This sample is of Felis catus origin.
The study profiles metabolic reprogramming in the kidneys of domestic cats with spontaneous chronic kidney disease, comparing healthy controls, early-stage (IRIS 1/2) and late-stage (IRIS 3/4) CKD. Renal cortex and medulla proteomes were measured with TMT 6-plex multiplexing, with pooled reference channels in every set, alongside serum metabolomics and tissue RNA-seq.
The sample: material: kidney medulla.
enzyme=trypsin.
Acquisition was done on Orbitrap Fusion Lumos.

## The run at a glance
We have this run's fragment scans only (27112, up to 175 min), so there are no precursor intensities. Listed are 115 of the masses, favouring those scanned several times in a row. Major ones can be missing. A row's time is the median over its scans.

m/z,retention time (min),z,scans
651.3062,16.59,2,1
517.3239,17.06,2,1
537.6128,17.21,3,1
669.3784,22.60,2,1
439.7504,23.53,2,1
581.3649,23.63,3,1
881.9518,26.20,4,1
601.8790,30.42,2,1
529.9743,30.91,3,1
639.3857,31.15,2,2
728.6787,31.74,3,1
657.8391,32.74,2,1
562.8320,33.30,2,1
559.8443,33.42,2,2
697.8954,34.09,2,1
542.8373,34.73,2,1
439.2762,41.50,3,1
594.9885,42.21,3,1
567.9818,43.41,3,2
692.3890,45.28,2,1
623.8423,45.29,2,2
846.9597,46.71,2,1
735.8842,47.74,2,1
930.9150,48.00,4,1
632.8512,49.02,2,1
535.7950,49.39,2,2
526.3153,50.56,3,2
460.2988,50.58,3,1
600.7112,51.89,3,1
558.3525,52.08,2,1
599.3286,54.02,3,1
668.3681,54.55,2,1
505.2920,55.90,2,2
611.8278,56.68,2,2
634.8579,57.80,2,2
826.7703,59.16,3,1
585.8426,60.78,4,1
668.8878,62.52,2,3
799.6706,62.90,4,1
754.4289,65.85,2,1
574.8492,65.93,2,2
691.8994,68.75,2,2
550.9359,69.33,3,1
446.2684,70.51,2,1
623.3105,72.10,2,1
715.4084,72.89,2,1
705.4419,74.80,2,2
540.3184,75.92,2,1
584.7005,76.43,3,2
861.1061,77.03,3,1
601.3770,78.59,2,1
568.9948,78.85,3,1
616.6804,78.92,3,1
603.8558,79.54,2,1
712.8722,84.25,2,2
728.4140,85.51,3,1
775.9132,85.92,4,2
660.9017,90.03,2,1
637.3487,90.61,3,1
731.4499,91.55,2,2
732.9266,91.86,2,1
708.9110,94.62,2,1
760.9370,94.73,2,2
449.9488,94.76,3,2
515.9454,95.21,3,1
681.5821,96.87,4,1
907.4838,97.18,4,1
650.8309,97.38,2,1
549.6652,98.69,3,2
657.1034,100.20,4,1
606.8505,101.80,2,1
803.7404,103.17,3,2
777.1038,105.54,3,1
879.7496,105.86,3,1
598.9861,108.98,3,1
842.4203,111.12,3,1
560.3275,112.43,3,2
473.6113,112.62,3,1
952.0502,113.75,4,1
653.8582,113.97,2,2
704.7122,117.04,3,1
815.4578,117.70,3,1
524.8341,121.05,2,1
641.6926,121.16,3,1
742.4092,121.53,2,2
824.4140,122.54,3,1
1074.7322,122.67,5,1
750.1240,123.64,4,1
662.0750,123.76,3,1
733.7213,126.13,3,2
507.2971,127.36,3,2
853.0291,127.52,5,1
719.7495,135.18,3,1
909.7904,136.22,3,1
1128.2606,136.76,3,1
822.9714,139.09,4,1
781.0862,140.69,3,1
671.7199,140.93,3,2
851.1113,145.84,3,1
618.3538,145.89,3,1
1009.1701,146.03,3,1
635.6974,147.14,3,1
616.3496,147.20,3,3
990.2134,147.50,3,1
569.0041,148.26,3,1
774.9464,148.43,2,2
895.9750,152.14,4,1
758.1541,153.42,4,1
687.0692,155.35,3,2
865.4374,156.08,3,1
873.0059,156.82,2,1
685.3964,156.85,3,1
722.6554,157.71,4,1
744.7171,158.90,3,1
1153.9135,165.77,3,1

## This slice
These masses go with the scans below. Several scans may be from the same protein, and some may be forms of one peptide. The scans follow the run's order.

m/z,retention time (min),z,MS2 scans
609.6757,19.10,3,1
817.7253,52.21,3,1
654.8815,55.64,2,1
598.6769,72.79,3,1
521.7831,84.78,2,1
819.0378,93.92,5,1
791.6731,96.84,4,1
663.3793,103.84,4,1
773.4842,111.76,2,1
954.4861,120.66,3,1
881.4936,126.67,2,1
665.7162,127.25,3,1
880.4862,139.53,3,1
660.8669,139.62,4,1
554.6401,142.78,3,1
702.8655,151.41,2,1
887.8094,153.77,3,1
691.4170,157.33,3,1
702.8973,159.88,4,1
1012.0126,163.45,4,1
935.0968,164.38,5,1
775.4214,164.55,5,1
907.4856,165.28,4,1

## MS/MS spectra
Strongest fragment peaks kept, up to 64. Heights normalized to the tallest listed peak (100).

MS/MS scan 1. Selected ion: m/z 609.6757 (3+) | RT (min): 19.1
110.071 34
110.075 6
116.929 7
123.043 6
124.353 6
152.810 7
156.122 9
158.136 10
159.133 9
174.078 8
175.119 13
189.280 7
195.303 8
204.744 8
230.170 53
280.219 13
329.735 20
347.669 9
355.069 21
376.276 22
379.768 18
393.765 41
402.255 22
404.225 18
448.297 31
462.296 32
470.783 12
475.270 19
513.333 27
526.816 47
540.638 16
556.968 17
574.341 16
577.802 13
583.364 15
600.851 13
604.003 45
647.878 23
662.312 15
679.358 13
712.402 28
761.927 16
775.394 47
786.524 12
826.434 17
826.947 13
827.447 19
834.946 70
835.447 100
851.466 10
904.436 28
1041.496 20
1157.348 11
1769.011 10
Peak labels:
- y1 +R, 175.119
- y3 +QT, 404.225
- y5 +EE, 662.312
- y6 +L, 775.394
- y7 +E, 904.436
- y8 +H, 1041.496
- b2^2+ +[+229.1629]-K[+229.1629]A, 329.735
- b3 +Q, 786.524
- b3^2+, 393.765
- b4^2+ +H, 462.296
- b5^2+ +E, 526.816
- b6^2+ +L, 583.364
- b7^2+ +E, 647.878
- b8^2+ +E, 712.402
- b10^2+ +QT, 826.947
- prec-NH3^3+, 604.003
- imm H, 110.071
- intact tag, 230.170
- b10^2+ isotope, 827.447
Best hit: [+229.1629]-K[+229.1629]AQHELEEQTR
Confidence in the match: 0.99

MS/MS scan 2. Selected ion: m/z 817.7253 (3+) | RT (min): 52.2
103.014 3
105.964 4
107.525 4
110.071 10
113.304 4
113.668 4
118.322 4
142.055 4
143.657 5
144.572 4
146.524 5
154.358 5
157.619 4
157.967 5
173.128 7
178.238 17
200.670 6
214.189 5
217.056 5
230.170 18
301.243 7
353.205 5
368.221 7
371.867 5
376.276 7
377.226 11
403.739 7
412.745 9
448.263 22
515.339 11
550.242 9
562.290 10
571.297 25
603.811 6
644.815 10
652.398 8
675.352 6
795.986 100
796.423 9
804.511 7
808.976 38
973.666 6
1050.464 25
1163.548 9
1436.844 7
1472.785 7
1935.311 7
Peak labels:
- y4, 550.242
- y10, 1050.464
- y11 +L, 1163.548
- b3 +[+229.1629]-TAI, 515.339
- b4 +H, 652.398
- b5^2+ +T, 377.226
- b6^2+ +A, 412.745
- b7^2+ +A, 448.263
- b9^2+ +MD, 571.297
- b10^2+ +M[+15.9949], 644.815
- b5-H2O^2+, 368.221
- b6-H2O^2+, 403.739
- b9-H2O^2+, 562.290
- imm H, 110.071
- intact tag, 230.170
Best hit: [+229.1629]-TAIHTAAMDM[+15.9949]LGGSGIESQC[+57.0215]R
Confidence in the match: 0.90

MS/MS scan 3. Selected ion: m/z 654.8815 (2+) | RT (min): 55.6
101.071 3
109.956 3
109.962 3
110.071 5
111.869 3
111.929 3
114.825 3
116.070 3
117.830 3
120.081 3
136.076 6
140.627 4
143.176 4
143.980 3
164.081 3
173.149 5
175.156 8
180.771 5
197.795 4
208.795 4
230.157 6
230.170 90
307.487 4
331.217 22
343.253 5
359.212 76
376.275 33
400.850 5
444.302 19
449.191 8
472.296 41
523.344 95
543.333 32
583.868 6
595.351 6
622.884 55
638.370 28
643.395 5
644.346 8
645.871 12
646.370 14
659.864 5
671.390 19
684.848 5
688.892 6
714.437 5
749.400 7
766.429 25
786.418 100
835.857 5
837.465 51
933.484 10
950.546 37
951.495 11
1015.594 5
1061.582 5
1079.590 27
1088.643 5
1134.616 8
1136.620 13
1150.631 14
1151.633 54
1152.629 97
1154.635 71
Peak labels:
- y1 +K[+229.1629], 376.275
- y2 +F, 523.344
- y3 +D, 638.370
- y4 +Q, 766.429
- y5 +A, 837.465
- y6 +I, 950.546
- b1 +[+229.1629]-E, 359.212
- b2 +I, 472.296
- b3 +A, 543.333
- b4 +Q, 671.390
- b5 +D, 786.418
- b6 +F, 933.484
- y4-NH3, 749.400
- a1, 331.217
- a2, 444.302
- a4, 643.395
- prec-H2O^2+, 645.871
- prec-NH3^2+, 646.370
- imm Q, 101.071
- imm F, 120.081
- intact tag, 230.170
Best hit: [+229.1629]-EIAQDFK[+229.1629]
Confidence in the match: 0.99

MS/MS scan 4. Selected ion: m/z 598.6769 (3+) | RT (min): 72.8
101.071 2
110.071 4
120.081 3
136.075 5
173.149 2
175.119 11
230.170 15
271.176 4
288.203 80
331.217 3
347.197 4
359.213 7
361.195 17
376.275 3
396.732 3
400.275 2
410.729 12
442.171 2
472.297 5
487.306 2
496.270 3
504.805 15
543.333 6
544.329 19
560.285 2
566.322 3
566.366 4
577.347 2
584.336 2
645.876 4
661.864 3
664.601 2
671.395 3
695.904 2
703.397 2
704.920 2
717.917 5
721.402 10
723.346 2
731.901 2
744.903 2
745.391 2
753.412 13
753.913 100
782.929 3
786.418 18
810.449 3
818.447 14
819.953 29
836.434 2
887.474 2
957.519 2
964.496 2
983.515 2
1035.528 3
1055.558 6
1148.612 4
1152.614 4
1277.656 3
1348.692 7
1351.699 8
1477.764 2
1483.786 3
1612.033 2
Compared with scan 3, this peptide measures about 485.26 Da heavier. The peaks in common include that scan's b1, b2, b3, b4 and b5.
Peak labels:
- y1 +R, 175.119
- y2 +L, 288.203
- y6^2+, 504.805
- y9^2+ +AQD, 661.864
- b1 +[+229.1629]-E, 359.213
- b2 +I, 472.297
- b3 +A, 543.333
- b4 +Q, 671.395
- b5 +D, 786.418
- b7^2+ +FK[+229.1629], 645.876
- b9^2+ +TD, 753.913
- b10^2+ +L, 810.449
- y2-NH3, 271.176
- b9-H2O^2+, 744.903
- a1, 331.217
- imm Q, 101.071
- imm F, 120.081
- intact tag, 230.170
Best hit: [+229.1629]-EIAQDFK[+229.1629]TDLR
Confidence in the match: 0.99

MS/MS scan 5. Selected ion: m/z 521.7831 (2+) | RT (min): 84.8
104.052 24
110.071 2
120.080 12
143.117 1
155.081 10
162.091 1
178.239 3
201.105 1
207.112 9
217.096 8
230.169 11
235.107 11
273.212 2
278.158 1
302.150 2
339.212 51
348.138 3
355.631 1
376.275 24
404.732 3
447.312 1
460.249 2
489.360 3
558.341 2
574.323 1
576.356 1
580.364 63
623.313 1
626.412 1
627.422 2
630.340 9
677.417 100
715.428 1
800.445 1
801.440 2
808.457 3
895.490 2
Peak labels: -
Best hit: unidentified

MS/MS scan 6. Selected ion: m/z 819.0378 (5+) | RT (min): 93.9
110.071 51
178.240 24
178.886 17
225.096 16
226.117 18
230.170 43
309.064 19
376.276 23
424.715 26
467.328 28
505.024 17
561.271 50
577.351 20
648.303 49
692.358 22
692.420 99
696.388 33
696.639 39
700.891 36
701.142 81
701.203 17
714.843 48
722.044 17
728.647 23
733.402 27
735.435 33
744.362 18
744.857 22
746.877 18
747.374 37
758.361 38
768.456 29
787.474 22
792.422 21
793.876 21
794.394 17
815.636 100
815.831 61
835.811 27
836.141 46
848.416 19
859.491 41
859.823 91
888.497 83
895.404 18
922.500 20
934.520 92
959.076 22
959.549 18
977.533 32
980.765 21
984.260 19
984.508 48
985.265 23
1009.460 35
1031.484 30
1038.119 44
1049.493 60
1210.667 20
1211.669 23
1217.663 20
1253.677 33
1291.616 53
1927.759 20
Peak labels:
- y1 +K[+229.1629], 376.276
- y4^2+ +SIK[+229.1629], 467.328
- y12^2+, 1038.119
- y12^3+, 692.420
- y13^3+ +E, 735.435
- y14^3+ +V, 768.456
- y16^3+ +SD, 835.811
- y17^3+ +A, 859.491
- y18^3+ +S, 888.497
- b3 +[+229.1629]-SED, 561.271
- b4 +S, 648.303
- b5 +V, 747.374
- b6 +T, 848.416
- b9 +GSG, 1049.493
- b11 +LE, 1291.616
- b12^2+ +H, 714.843
- b13^2+ +S, 758.361
- b14^2+ +A, 793.876
- b9-H2O, 1031.484
- prec-NH3^5+, 815.636
- internal-HS, 225.096
- imm H, 110.071
- intact tag, 230.170
- prec-NH3^5+ isotope, 815.831
- y16^3+ isotope, 836.141
- y17^3+ isotope, 859.823
Best hit: [+229.1629]-SEDSVTGSGLEHSASDVEPGK[+229.1629]EESWVSIK[+229.1629]K[+229.1629]
Confidence in the match: 0.90

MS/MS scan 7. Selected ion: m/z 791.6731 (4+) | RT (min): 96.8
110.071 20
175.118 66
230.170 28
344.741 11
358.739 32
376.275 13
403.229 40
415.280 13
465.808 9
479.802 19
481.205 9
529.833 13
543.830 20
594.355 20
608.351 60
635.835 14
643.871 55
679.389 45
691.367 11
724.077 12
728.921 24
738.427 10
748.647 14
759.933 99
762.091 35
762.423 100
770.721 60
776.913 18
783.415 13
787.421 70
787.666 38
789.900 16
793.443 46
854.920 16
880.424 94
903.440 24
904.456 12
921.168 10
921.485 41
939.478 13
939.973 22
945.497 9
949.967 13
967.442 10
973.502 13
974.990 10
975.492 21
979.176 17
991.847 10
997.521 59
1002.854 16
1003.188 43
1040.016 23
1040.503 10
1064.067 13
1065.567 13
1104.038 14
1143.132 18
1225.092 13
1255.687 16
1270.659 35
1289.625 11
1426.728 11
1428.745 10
Peak labels:
- y1 +R, 175.118
- y3 +LD, 403.229
- y7, 880.424
- y13^2+, 789.900
- y16^2+ +AVE, 939.478
- y17^2+ +A, 974.990
- b2^2+ +[+229.1629]-K[+229.1629]E, 358.739
- b3^2+ +I, 415.280
- b4^2+ +E, 479.802
- b5^2+ +Q, 543.830
- b6^2+ +E, 608.351
- b7^2+ +A, 643.871
- b8^2+ +A, 679.389
- b9^2+ +V, 728.921
- b10^2+ +E, 793.443
- b16^3+, 762.091
- prec-NH3^4+, 787.421
- internal-HDLD, 481.205
- imm H, 110.071
- intact tag, 230.170
- prec-NH3^4+ isotope, 787.666
- y16^2+ isotope, 939.973
- y17^2+ isotope, 975.492
Best hit: [+229.1629]-K[+229.1629]EIEQEAAVEVSQLRDPQHDLDR
Confidence in the match: 0.99

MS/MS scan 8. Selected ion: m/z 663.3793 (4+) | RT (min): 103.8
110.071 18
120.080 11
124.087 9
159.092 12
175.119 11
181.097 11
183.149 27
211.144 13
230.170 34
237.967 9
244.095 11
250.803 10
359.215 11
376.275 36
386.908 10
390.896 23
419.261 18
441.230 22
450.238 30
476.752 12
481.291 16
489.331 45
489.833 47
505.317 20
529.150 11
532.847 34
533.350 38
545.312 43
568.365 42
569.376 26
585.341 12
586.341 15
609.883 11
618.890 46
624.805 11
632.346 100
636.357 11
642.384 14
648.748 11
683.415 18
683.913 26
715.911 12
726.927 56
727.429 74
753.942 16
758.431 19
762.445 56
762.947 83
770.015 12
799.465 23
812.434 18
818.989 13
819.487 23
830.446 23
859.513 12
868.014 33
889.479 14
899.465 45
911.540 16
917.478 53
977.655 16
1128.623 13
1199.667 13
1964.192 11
Peak labels:
- y1 +K[+229.1629], 376.275
- y4 +PFK[+229.1629], 977.655
- y4^2+, 489.331
- y5^2+ +S, 532.847
- y6^2+ +A, 568.365
- y7^2+ +T, 618.890
- y8^2+ +E, 683.415
- y9^2+ +S, 726.927
- y10^2+ +A, 762.445
- y11^2+ +L, 818.989
- b3 +[+229.1629]-SLD, 545.312
- b4 +S, 632.346
- b6 +PT, 830.446
- b7 +S, 917.478
- y7-H2O^2+, 609.883
- b6-H2O, 812.434
- b7-H2O, 899.465
- a7, 889.479
- internal-PL-CO, 183.149
- internal-PL, 211.144
- imm F, 120.080
- intact tag, 230.170
- y4^2+ isotope, 489.833
- y5^2+ isotope, 533.350
- y8^2+ isotope, 683.913
- y9^2+ isotope, 727.429
- y10^2+ isotope, 762.947
- y11^2+ isotope, 819.487
Best hit: [+229.1629]-SLDSPTSPLASETASPFK[+229.1629]K[+229.1629]
Confidence in the match: 0.99

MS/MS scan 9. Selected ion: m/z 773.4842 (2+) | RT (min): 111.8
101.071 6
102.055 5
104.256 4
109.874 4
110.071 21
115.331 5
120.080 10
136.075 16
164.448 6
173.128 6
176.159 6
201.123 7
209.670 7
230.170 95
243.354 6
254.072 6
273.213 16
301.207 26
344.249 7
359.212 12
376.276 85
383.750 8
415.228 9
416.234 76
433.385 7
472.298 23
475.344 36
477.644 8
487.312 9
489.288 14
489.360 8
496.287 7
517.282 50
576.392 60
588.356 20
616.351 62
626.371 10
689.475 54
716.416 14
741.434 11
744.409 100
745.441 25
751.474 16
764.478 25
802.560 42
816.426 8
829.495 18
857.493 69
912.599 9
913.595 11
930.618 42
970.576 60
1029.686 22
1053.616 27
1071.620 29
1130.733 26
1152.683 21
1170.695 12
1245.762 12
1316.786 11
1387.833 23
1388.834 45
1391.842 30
Peak labels:
- y1 +K[+229.1629], 376.276
- y2 +V, 475.344
- y3 +T, 576.392
- y4 +L, 689.475
- y5 +L, 802.560
- y6 +Q, 930.618
- y7 +V, 1029.686
- y8 +T, 1130.733
- y9 +D, 1245.762
- b1 +[+229.1629]-A, 301.207
- b2 +D, 416.234
- b3 +T, 517.282
- b4 +V, 616.351
- b5 +Q, 744.409
- b6 +L, 857.493
- b7 +L, 970.576
- b8 +T, 1071.620
- b9 +V, 1170.695
- y6-H2O, 912.599
- y6-NH3, 913.595
- b8-H2O, 1053.616
- b9-H2O, 1152.683
- a1, 273.213
- a3, 489.288
- a4, 588.356
- a5, 716.416
- a6, 829.495
- prec-H2O^2+, 764.478
- internal-TV-CO, 173.128
- internal-TV, 201.123
- imm Q, 101.071
- intact tag, 230.170
Best hit: [+229.1629]-ADTVQLLTVK[+229.1629]
Confidence in the match: 0.99

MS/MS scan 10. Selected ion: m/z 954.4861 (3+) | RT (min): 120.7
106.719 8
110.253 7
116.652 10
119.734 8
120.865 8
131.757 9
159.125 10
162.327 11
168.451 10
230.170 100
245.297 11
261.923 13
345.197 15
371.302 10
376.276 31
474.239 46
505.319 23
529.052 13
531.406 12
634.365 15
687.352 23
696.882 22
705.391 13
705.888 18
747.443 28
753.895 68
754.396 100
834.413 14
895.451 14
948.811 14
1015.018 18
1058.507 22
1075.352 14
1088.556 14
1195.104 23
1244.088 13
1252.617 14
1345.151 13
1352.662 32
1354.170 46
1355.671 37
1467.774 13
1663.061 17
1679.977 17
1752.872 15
Peak labels:
- y1 +K[+229.1629], 376.276
- y2 +E, 505.319
- y3 +E, 634.365
- y4 +I, 747.443
- y9, 1355.671
- b2 +[+229.1629]-ED, 474.239
- b5 +AAA, 687.352
- b6 +F, 834.413
- b10^2+, 753.895
- prec-NH3^3+, 948.811
- intact tag, 230.170
- b10^2+ isotope, 754.396
Best hit: [+229.1629]-EDAAAFAEK[+229.1629]N[+0.9840]GWSYDIEEK[+229.1629]
Confidence in the match: 0.85
Other candidates: something else - 0.15

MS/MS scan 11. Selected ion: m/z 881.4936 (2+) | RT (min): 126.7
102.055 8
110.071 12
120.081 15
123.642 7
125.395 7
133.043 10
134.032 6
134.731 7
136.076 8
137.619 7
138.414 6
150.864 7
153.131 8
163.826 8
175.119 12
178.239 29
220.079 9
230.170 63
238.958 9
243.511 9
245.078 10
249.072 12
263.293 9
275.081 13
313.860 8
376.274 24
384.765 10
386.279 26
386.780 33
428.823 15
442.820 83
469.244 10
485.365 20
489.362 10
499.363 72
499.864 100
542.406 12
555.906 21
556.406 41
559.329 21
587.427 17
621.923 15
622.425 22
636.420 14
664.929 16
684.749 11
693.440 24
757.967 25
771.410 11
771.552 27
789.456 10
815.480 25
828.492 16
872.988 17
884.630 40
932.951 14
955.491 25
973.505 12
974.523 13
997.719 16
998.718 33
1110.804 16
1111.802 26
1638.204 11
Peak labels:
- y2 +DD, 249.072
- b1 +[+229.1629]-K[+229.1629], 587.427
- b3 +AL, 771.552
- b4 +L, 884.630
- b5 +L, 997.719
- b6 +L, 1110.804
- b6^2+, 555.906
- prec-NH3^2+, 872.988
- imm E, 102.055
- imm C(cam), 133.043
- intact tag, 230.170
Best hit: [+229.1629]-K[+229.1629]ALLLLC[+57.0215]GGEDD
Confidence in the match: 0.90

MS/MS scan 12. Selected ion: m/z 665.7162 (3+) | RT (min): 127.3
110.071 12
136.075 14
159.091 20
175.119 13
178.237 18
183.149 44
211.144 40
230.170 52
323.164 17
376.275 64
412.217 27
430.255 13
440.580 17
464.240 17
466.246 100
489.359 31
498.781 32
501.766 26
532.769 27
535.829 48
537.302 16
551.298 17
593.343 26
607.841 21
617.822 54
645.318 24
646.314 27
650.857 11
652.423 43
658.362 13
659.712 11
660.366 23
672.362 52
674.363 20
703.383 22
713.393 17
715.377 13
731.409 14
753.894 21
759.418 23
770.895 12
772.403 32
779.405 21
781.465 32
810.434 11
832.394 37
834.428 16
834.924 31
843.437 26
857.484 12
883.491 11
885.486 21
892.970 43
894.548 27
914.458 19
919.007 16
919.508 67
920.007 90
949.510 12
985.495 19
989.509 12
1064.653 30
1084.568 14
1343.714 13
Peak labels:
- y1 +K[+229.1629], 376.275
- y2 +L, 489.359
- y3 +Y, 652.423
- y4 +E, 781.465
- y5 +L, 894.548
- y7 +AV, 1064.653
- b6^2+, 466.246
- b7^2+ +A, 501.766
- b8^2+ +V, 551.298
- b9^2+ +L, 607.841
- b10 +E, 1343.714
- b10^2+, 672.362
- b11^2+ +Y, 753.894
- b12^2+ +L, 810.434
- b6-NH3, 914.458
- b7-NH3, 985.495
- b8-NH3, 1084.568
- prec-H2O^3+, 659.712
- imm Y, 136.075
- intact tag, 230.170
Best hit: [+229.1629]-GMLREDAVLEYLK[+229.1629]
Confidence in the match: 0.99

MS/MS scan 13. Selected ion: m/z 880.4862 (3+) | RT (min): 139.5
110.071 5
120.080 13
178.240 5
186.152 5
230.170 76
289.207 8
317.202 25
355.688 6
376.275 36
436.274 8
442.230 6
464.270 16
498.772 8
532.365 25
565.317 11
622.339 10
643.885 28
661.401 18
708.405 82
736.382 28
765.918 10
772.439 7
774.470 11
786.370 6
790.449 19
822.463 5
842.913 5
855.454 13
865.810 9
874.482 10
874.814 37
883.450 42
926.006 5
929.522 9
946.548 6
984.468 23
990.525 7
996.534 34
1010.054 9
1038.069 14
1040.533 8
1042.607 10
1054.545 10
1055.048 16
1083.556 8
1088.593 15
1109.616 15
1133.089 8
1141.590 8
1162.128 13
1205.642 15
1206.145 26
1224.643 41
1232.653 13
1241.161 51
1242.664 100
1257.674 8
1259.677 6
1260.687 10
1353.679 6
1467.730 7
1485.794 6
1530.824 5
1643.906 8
Peak labels:
- y1 +K[+229.1629], 376.275
- y3 +GV, 532.365
- y4 +E, 661.401
- y5 +E, 790.449
- y6 +R, 946.548
- y9^2+ +NIL, 643.885
- y10^2+ +E, 708.405
- y11 +D, 1530.824
- y11^2+, 765.918
- y12 +I, 1643.906
- y12^2+, 822.463
- y16^2+, 1038.069
- y17^2+ +T, 1088.593
- y18^2+ +F, 1162.128
- b1 +[+229.1629]-S, 317.202
- b2 +F, 464.270
- b3 +T, 565.317
- b4 +G, 622.339
- b5 +N, 736.382
- b6 +F, 883.450
- b7 +I, 996.534
- b8 +I, 1109.616
- b9 +D, 1224.643
- b10 +E, 1353.679
- b11 +N, 1467.730
- b16^2+, 1054.545
- y5-H2O, 772.439
- y6-NH3, 929.522
- y7-NH3, 1042.607
- a1, 289.207
- a2, 436.274
- a6, 855.454
- prec-H2O^3+, 874.482
- prec-NH3^3+, 874.814
- imm F, 120.080
- intact tag, 230.170
- b16^2+ isotope, 1055.048
Best hit: [+229.1629]-SFTGNFIIDENILREEGVK[+229.1629]
Confidence in the match: 0.99

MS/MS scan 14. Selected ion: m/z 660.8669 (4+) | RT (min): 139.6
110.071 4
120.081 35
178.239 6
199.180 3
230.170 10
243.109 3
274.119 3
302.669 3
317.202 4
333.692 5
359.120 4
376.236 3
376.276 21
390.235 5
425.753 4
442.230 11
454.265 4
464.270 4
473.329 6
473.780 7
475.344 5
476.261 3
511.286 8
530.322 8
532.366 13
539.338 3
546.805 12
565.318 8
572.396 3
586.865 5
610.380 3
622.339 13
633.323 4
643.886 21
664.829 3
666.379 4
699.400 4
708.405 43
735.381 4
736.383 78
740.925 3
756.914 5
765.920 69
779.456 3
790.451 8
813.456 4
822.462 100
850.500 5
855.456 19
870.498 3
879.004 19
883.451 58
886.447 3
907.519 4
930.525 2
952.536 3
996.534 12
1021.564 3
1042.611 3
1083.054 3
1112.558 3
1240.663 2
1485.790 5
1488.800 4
Peak labels:
- y1 +K[+229.1629], 376.276
- y2 +V, 475.344
- y3 +G, 532.366
- y5 +EE, 790.451
- y6^2+ +R, 473.780
- y7^2+ +L, 530.322
- y8^2+ +I, 586.865
- y9^2+ +N, 643.886
- y10^2+ +E, 708.405
- y11^2+ +D, 765.920
- y12^2+ +I, 822.462
- y13^2+ +I, 879.004
- y14^2+ +F, 952.536
- b1 +[+229.1629]-S, 317.202
- b2 +F, 464.270
- b3 +T, 565.318
- b4 +G, 622.339
- b5 +N, 736.383
- b6 +F, 883.451
- b7 +I, 996.534
- b17^2+, 1083.054
- y7-NH3, 1042.611
- y10-H2O^2+, 699.400
- y11-H2O^2+, 756.914
- y12-H2O^2+, 813.456
- y13-NH3^2+, 870.498
- a6, 855.456
- internal-DEN, 359.120
- imm F, 120.081
- intact tag, 230.170
Best hit: [+229.1629]-SFTGNFIIDENILREEGVK[+229.1629] picked at isotope +1
Confidence in the match: 0.99

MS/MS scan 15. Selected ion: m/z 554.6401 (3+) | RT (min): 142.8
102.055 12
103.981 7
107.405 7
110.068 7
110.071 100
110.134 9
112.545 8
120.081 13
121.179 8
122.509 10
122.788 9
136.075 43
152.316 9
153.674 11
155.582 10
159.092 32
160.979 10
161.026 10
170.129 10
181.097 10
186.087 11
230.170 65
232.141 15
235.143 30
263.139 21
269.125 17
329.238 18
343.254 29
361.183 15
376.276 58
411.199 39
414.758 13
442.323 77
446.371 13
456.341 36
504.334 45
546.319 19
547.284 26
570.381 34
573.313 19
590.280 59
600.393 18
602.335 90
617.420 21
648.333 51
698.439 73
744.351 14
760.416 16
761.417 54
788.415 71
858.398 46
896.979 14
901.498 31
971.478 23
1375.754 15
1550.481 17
Peak labels:
- y2 +GR, 232.141
- y3 +E, 361.183
- y3^2+, 181.097
- y5 +SV, 547.284
- y6 +T, 648.333
- y7 +I, 761.417
- b4, 602.335
- b5 +W, 788.415
- b6 +L, 901.498
- a5, 760.416
- imm E, 102.055
- imm W, 159.092
- intact tag, 230.170
Best hit: [+229.1629]-AVSDWLITSVEGR
Confidence in the match: 0.98

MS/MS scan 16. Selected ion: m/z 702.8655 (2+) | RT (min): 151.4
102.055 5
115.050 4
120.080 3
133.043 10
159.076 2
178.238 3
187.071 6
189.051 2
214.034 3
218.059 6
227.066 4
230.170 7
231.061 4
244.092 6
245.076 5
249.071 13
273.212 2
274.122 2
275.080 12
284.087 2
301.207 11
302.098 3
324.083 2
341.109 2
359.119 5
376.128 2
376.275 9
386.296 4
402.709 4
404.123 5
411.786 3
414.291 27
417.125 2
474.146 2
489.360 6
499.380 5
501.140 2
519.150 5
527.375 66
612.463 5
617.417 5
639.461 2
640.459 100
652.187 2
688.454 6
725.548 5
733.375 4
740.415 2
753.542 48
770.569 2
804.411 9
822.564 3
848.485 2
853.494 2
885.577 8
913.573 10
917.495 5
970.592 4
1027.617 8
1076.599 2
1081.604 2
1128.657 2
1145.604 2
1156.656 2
Relative to scan 11, this peptide measures about 357.26 Da lighter. Shared peaks include scan 11's y2. Shifted by that mass: that scan's b3 to 414.291 (b2 here), b4 to 527.375 (b3 here), b5 to 640.459 (b4 here), b6 to 753.542 (b5 here).
Peak labels:
- y2 +DD, 249.071
- y6, 652.187
- b1 +[+229.1629]-A, 301.207
- b2 +L, 414.291
- b3 +L, 527.375
- b4 +L, 640.459
- b5 +L, 753.542
- b6 +C[+57.0215], 913.573
- b7 +G, 970.592
- b8 +G, 1027.617
- b9 +E, 1156.656
- y2-H2O, 231.061
- y4-H2O, 417.125
- y5-H2O, 474.146
- a1, 273.212
- a2, 386.296
- a3, 499.380
- a4, 612.463
- a5, 725.548
- a6, 885.577
- a9, 1128.657
- internal-GG, 115.050
- internal-GE-CO, 159.076
- internal-GE, 187.071
- internal-C[+57.0215]G, 218.059
- internal-ED-H2O, 227.066
- internal-GGE, 244.092
- internal-ED, 245.076
- internal-LC[+57.0215], 274.122
- internal-C[+57.0215]GG, 275.080
- internal-GED-H2O, 284.087
- internal-GED, 302.098
- internal-GGED, 359.119
- internal-C[+57.0215]GGE, 404.123
- imm E, 102.055
- imm C(cam), 133.043
- intact tag, 230.170
Best hit: [+229.1629]-ALLLLC[+57.0215]GGEDD
Confidence in the match: 0.99
Further peaks fit a co-eluting peptide: [+229.1629]-M[+15.9949]IENAILDLC[+57.0215]AQLK[+229.1629] [z=3] - y1 376.275, y2 489.360, y3 617.417, y4 688.454, b4 733.375, b5 804.411, y5 848.485, b6 917.495, y7 1076.599, b8 1145.604

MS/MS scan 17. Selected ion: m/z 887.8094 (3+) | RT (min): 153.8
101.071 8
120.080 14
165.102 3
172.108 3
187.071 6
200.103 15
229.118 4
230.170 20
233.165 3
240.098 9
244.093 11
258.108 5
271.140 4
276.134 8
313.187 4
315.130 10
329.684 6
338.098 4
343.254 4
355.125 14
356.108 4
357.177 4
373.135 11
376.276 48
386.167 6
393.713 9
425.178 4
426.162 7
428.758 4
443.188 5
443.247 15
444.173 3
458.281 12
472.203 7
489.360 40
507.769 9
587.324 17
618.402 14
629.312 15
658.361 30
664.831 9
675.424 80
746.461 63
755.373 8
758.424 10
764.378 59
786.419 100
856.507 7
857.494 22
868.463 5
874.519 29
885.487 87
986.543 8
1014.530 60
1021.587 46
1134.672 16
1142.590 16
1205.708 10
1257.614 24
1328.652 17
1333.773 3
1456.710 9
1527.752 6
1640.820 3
Peak labels:
- y1 +K[+229.1629], 376.276
- y2 +L, 489.360
- y3 +E, 618.402
- y4 +G, 675.424
- y5 +A, 746.461
- y6 +Q, 874.519
- y7 +F, 1021.587
- y8 +L, 1134.672
- y9 +A, 1205.708
- y10 +Q, 1333.773
- b1 +[+229.1629]-I, 343.254
- b2 +D, 458.281
- b3 +E, 587.324
- b4 +A, 658.361
- b5 +Q, 786.419
- b6 +V, 885.487
- b7 +E, 1014.530
- b8 +Q, 1142.590
- b9 +D, 1257.614
- b10 +A, 1328.652
- b11 +Q, 1456.710
- b12 +A, 1527.752
- b13 +L, 1640.820
- y6-H2O, 856.507
- y6-NH3, 857.494
- y6-H2O^2+, 428.758
- b6-NH3, 868.463
- a5, 758.424
- internal-AQ-CO, 172.108
- internal-DA, 187.071
- internal-AQ, 200.103
- internal-VE, 229.118
- internal-EQ-H2O, 240.098
- internal-QD, 244.093
- internal-EQ, 258.108
- internal-AQA, 271.140
- internal-FQ, 276.134
- internal-QAL, 313.187
- internal-QDA, 315.130
- internal-EQD-H2O, 355.125
- internal-QVE, 357.177
- internal-EQD, 373.135
- internal-DAQA, 386.167
- internal-QDAQ, 443.188
- internal-DEAQ, 444.173
- internal-VEQD, 472.203
- imm Q, 101.071
- imm F, 120.080
- intact tag, 230.170
Best hit: [+229.1629]-IDEAQVEQDAQALFQAGELK[+229.1629]
Confidence in the match: 0.99

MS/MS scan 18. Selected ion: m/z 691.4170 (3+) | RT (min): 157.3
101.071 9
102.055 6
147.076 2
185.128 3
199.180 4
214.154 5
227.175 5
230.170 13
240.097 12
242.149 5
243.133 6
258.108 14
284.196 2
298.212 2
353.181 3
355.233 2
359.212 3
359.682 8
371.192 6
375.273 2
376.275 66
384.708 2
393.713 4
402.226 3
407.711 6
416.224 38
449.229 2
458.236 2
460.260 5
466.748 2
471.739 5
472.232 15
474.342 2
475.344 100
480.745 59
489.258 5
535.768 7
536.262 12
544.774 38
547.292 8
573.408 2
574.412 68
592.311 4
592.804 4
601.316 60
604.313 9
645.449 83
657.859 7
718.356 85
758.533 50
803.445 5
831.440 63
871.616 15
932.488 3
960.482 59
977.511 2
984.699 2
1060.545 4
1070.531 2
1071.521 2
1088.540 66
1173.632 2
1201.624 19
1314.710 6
Peak labels:
- y1 +K[+229.1629], 376.275
- y2 +V, 475.344
- y3 +V, 574.412
- y4 +A, 645.449
- y5 +L, 758.533
- y6 +L, 871.616
- y7 +L, 984.699
- b1 +[+229.1629]-E, 359.212
- b2 +T, 460.260
- b3 +S, 547.292
- b4 +G, 604.313
- b5 +N, 718.356
- b6 +L, 831.440
- b7 +E, 960.482
- b8 +Q, 1088.540
- b9 +L, 1201.624
- b10 +L, 1314.710
- b8-H2O, 1070.531
- b8-NH3, 1071.521
- a6, 803.445
- a7, 932.488
- a8, 1060.545
- a9, 1173.632
- internal-LA, 185.128
- internal-LL-CO, 199.180
- internal-QL-CO, 214.154
- internal-LL, 227.175
- internal-EQ-H2O, 240.097
- internal-QL, 242.149
- internal-LE, 243.133
- internal-EQ, 258.108
- internal-LAV, 284.196
- internal-LLA, 298.212
- internal-LEQ-H2O, 353.181
- internal-QLL, 355.233
- internal-LEQ, 371.192
- imm Q, 101.071
- imm E, 102.055
- intact tag, 230.170
Best hit: [+229.1629]-ETSGNLEQLLLAVVK[+229.1629]
Confidence in the match: 0.99

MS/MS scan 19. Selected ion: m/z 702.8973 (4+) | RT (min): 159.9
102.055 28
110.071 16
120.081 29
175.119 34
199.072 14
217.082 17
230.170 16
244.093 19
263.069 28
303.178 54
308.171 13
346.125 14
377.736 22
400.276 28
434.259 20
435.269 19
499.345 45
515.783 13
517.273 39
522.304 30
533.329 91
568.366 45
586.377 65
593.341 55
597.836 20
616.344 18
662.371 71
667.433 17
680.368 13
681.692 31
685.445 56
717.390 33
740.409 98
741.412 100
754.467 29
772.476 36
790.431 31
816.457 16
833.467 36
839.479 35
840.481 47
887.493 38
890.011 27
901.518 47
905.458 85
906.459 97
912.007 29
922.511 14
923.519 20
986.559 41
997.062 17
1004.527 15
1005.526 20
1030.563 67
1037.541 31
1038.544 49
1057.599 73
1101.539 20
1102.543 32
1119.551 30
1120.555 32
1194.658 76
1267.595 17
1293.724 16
Peak labels:
- y1 +R, 175.119
- y3 +GA, 303.178
- y5 +VD, 517.273
- y6 +V, 616.344
- y7 +T, 717.390
- y8 +V, 816.457
- y9 +A, 887.493
- y10 +V, 986.559
- y11 +A, 1057.599
- y12 +H, 1194.658
- y12^2+, 597.836
- y13 +V, 1293.724
- y17^2+, 833.467
- y18^2+ +L, 890.011
- b2 +[+229.1629]-VA, 400.276
- b3 +V, 499.345
- b4 +S, 586.377
- b5 +V, 685.445
- b6 +S, 772.476
- b7 +E, 901.518
- b8 +E, 1030.563
- b16^2+, 912.007
- b18^2+ +VA, 997.062
- b4-H2O, 568.366
- b5-H2O, 667.433
- b6-H2O, 754.467
- internal-SE-H2O, 199.072
- internal-SE, 217.082
- internal-DGA, 244.093
- internal-VHA, 308.171
- internal-SEE, 346.125
- imm E, 102.055
- imm H, 110.071
- intact tag, 230.170
Best hit: [+229.1629]-VAVSVSEELGTTLVHAVAVTVVDGAR
Confidence in the match: 0.99
Further peaks fit a co-eluting peptide: [+229.1629]-FGVEQDVDM[+15.9949]VFASFIR [z=3] - b2 434.259, y3 435.269, y4 522.304, b3 533.329, y5 593.341, b4 662.371, y6 740.409, b5 790.431, y7 839.479, b6 905.458, b7 1004.527, y9 1101.539, b8 1119.551

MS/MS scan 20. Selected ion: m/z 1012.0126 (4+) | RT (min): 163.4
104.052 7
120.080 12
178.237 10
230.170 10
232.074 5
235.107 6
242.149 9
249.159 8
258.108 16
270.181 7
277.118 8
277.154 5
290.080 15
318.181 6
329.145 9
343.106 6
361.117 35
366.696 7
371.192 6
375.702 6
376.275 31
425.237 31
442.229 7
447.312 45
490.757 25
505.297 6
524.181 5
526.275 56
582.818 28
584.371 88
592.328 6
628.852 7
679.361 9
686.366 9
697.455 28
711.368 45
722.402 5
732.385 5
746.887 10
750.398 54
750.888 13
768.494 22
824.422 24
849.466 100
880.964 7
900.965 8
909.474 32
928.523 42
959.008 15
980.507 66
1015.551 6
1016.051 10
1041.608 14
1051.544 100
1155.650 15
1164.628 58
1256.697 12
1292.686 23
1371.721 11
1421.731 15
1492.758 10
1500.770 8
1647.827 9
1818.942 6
Peak labels:
- y1 +K[+229.1629], 376.275
- y2 +A, 447.312
- y3 +H, 584.371
- y4 +I, 697.455
- y5 +A, 768.494
- y6 +C[+57.0215], 928.523
- y7 +L, 1041.608
- y8 +N, 1155.650
- y9 +T, 1256.697
- y9^2+, 628.852
- y10 +D, 1371.721
- y10^2+, 686.366
- y11 +E, 1500.770
- y11^2+, 750.888
- y12 +F, 1647.827
- y12^2+, 824.422
- y13^2+ +L, 880.964
- y14^2+ +G, 909.474
- y15^2+ +V, 959.008
- y16^2+ +L, 1015.551
- b2 +[+229.1629]-FQ, 505.297
- b3 +S, 592.328
- b4 +S, 679.361
- b5 +A, 750.398
- b6 +V, 849.466
- b7 +M, 980.507
- b8 +A, 1051.544
- b9 +L, 1164.628
- b10 +Q, 1292.686
- b11 +E, 1421.731
- b12 +A, 1492.758
- y14-NH3^2+, 900.965
- b5-H2O, 732.385
- a5, 722.402
- internal-AC[+57.0215], 232.074
- internal-AY, 235.107
- internal-LQ, 242.149
- internal-YL-CO, 249.159
- internal-QE, 258.108
- internal-LVG, 270.181
- internal-FE, 277.118
- internal-YL, 277.154
- internal-C[+57.0215]E, 290.080
- internal-GLF, 318.181
- internal-QEA, 329.145
- internal-EAC[+57.0215]-H2O, 343.106
- internal-EAC[+57.0215], 361.117
- internal-LQE, 371.192
- internal-ALQE, 442.229
- internal-C[+57.0215]EAY, 524.181
- imm M, 104.052
- imm F, 120.080
- intact tag, 230.170
- y16^2+ isotope, 1016.051
Best hit: [+229.1629]-FQSSAVMALQEAC[+57.0215]EAYLVGLFEDTNLC[+57.0215]AIHAK[+229.1629]
Confidence in the match: 0.99

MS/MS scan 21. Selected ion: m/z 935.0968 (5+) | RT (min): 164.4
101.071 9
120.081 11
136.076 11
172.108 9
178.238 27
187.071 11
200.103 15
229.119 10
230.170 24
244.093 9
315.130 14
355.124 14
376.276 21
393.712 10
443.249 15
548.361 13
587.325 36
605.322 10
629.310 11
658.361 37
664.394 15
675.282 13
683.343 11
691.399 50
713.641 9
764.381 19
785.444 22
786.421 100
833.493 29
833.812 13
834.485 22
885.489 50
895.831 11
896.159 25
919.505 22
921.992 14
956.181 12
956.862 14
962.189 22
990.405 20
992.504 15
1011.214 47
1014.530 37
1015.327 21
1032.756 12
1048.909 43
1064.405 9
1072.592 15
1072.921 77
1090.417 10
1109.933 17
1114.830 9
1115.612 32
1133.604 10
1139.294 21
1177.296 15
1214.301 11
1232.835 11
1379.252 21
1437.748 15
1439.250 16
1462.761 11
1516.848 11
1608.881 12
Compared with scan 17, the neutral mass is about 2010.04 Da heavier. Recurring here: that scan's b3, b4, b5, b6 and b7.
Peak labels:
- y11^2+, 785.444
- y14^2+ +GTD, 921.992
- y17^3+ +LK[+229.1629]W, 833.812
- y19^3+ +GE, 895.831
- y20^3+ +A, 919.505
- y21^3+ +Q, 962.189
- y22^3+ +F, 1011.214
- y23^3+ +L, 1048.909
- y24^3+ +A, 1072.592
- y27^3+ +DAQ, 1177.296
- b3 +[+229.1629]-IDE, 587.325
- b4 +A, 658.361
- b5 +Q, 786.421
- b6 +V, 885.489
- b7 +E, 1014.530
- internal-QDA, 315.130
- imm Q, 101.071
- imm F, 120.081
- intact tag, 230.170
- y19^3+ isotope, 896.159
Best hit: [+229.1629]-IDEAQVEQDAQALFQAGELK[+229.1629]WGTDEEK[+229.1629]FITIFGTR
Confidence in the match: 0.90

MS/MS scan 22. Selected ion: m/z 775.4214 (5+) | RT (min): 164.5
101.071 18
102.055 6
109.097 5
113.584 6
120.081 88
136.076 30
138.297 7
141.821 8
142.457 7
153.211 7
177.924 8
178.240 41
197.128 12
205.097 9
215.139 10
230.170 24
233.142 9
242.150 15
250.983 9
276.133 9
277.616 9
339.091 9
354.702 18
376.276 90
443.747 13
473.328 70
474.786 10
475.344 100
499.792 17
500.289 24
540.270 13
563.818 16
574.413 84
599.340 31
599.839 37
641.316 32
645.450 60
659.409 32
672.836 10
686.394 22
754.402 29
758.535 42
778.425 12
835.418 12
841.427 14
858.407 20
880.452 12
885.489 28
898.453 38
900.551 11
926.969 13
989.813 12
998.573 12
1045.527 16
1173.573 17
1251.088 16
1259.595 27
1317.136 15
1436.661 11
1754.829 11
Peak labels:
- y1 +K[+229.1629], 376.276
- y2 +V, 475.344
- y3 +V, 574.413
- y4 +A, 645.450
- y5 +L, 758.535
- b2 +[+229.1629]-YM[+15.9949], 540.270
- b3 +T, 641.316
- b4 +I, 754.402
- b5 +S, 841.427
- b6 +G, 898.453
- b7 +F, 1045.527
- b8 +Q, 1173.573
- b20^2+, 1259.595
- b6-H2O, 880.452
- b20-NH3^2+, 1251.088
- internal-TI-H2O, 197.128
- internal-GF, 205.097
- internal-TI, 215.139
- internal-QI, 242.150
- internal-FQ, 276.133
- imm Q, 101.071
- imm E, 102.055
- imm F, 120.081
- imm Y, 136.076
- intact tag, 230.170
Best hit: [+229.1629]-YM[+15.9949]TISGFQIEETIDRETSGNLEQLLLAVVK[+229.1629] picked at isotope +1
Confidence in the match: 0.90

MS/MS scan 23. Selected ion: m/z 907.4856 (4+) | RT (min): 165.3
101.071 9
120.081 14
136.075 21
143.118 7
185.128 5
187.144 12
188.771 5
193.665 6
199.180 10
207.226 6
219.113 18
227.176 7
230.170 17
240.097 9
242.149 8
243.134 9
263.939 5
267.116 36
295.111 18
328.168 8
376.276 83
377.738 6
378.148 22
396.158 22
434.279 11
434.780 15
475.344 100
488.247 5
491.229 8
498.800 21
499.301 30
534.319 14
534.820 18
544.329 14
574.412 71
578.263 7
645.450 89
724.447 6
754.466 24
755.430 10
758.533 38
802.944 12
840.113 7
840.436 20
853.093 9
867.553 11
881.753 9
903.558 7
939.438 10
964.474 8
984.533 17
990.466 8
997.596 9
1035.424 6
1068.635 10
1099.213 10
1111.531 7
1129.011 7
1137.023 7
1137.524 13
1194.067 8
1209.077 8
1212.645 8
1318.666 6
Against scan 18, the neutral mass is about 1554.68 Da heavier. Recurring here: scan 18's y1, y2, y3, y4 and y5.
Peak labels:
- y1 +K[+229.1629], 376.276
- y2 +V, 475.344
- y3 +V, 574.412
- y4 +A, 645.450
- y5 +L, 758.533
- b2 +YM, 295.111
- b3 +T, 396.158
- b20^2+, 1137.023
- b3-H2O, 378.148
- b4-H2O, 491.229
- b5-H2O, 578.263
- a2, 267.116
- internal-LA, 185.128
- internal-LL-CO, 199.180
- internal-LL, 227.176
- internal-QI, 242.149
- internal-IE, 243.134
- imm Q, 101.071
- imm F, 120.081
- imm Y, 136.075
- intact tag, 230.170
- b20^2+ isotope, 1137.524
Best hit: YMTISGFQIEETIDRETSGNLEQLLLAVVK[+229.1629]
Confidence in the match: 0.90

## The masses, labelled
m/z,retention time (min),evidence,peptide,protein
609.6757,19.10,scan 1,[+229.1629]-K[+229.1629]AQHELEEQTR,MSN
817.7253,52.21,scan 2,[+229.1629]-TAIHTAAMDM[+15.9949]LGGSGIESQC[+57.0215]R,HSDL2
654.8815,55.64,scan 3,[+229.1629]-EIAQDFK[+229.1629],Core Histone H2A/H2B/H3 domain-containing protein (A0ABI7YTW4)
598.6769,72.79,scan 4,[+229.1629]-EIAQDFK[+229.1629]TDLR,Core Histone H2A/H2B/H3 domain-containing protein (A0ABI7YTW4)
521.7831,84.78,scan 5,unknown,-
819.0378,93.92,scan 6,[+229.1629]-SEDSVTGSGLEHSASDVEPGK[+229.1629]EESWVSIK[+229.1629]K[+229.1629],AKAP12
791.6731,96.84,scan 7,[+229.1629]-K[+229.1629]EIEQEAAVEVSQLRDPQHDLDR,UQCRFS1
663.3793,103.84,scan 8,[+229.1629]-SLDSPTSPLASETASPFK[+229.1629]K[+229.1629],AKAP12
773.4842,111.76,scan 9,[+229.1629]-ADTVQLLTVK[+229.1629],AKAP12
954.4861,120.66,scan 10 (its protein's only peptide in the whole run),[+229.1629]-EDAAAFAEK[+229.1629]N[+0.9840]GWSYDIEEK[+229.1629],NDUFS4 (rests on one peptide)
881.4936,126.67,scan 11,[+229.1629]-K[+229.1629]ALLLLC[+57.0215]GGEDD,ANXA5
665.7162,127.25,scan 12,[+229.1629]-GMLREDAVLEYLK[+229.1629],MSN
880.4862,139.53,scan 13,[+229.1629]-SFTGNFIIDENILREEGVK[+229.1629],HSDL2
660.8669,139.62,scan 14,[+229.1629]-SFTGNFIIDENILREEGVK[+229.1629] picked at isotope +1,HSDL2
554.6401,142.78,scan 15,[+229.1629]-AVSDWLITSVEGR,NCLN
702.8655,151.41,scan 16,[+229.1629]-ALLLLC[+57.0215]GGEDD,ANXA5
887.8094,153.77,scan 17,[+229.1629]-IDEAQVEQDAQALFQAGELK[+229.1629],ANXA5
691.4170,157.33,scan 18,[+229.1629]-ETSGNLEQLLLAVVK[+229.1629],ANXA5
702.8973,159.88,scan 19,[+229.1629]-VAVSVSEELGTTLVHAVAVTVVDGAR,AKAP12
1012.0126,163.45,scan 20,[+229.1629]-FQSSAVMALQEAC[+57.0215]EAYLVGLFEDTNLC[+57.0215]AIHAK[+229.1629],Core Histone H2A/H2B/H3 domain-containing protein (A0ABI7YTW4)
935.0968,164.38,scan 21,[+229.1629]-IDEAQVEQDAQALFQAGELK[+229.1629]WGTDEEK[+229.1629]FITIFGTR,ANXA5
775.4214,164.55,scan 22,[+229.1629]-YM[+15.9949]TISGFQIEETIDRETSGNLEQLLLAVVK[+229.1629] picked at isotope +1,ANXA5
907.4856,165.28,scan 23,YMTISGFQIEETIDRETSGNLEQLLLAVVK[+229.1629],ANXA5

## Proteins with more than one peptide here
- Scans 1 and 12: 2 peptides of FERM domain-containing protein (MSN, A0ABI7X2K5). These scans cover residues 257-269 and 436-446 of its 653 residues.
- Scans 2, 13 and 14: 2 peptides of Hydroxysteroid dehydrogenase-like protein 2 (HSDL2, A0ABI7WY11). These scans cover residues 199-219 and 237-255 of its 418 residues.
- Scans 3, 4 and 20: 3 peptides of Core Histone H2A/H2B/H3 domain-containing protein (A0ABI7YTW4). These scans cover residues 139-181 of its 201 residues.
- Scans 6, 8, 9 and 19: 4 peptides of A kinase-anchoring proteins AKAP-5 and AKAP-12 calmodulin (CaM)-binding domain-containing protein (AKAP12, A0ABI7Y1Y1). These scans cover residues 95-104, 183-201, 674-703 and 770-795 of its 1675 residues.
- Scans 11, 16, 17, 18, 21, 22 and 23: 6 peptides of Annexin (ANXA5, A0ABI7XV86). These scans cover residues 169-203, 215-244 and 312-323 of its 323 residues.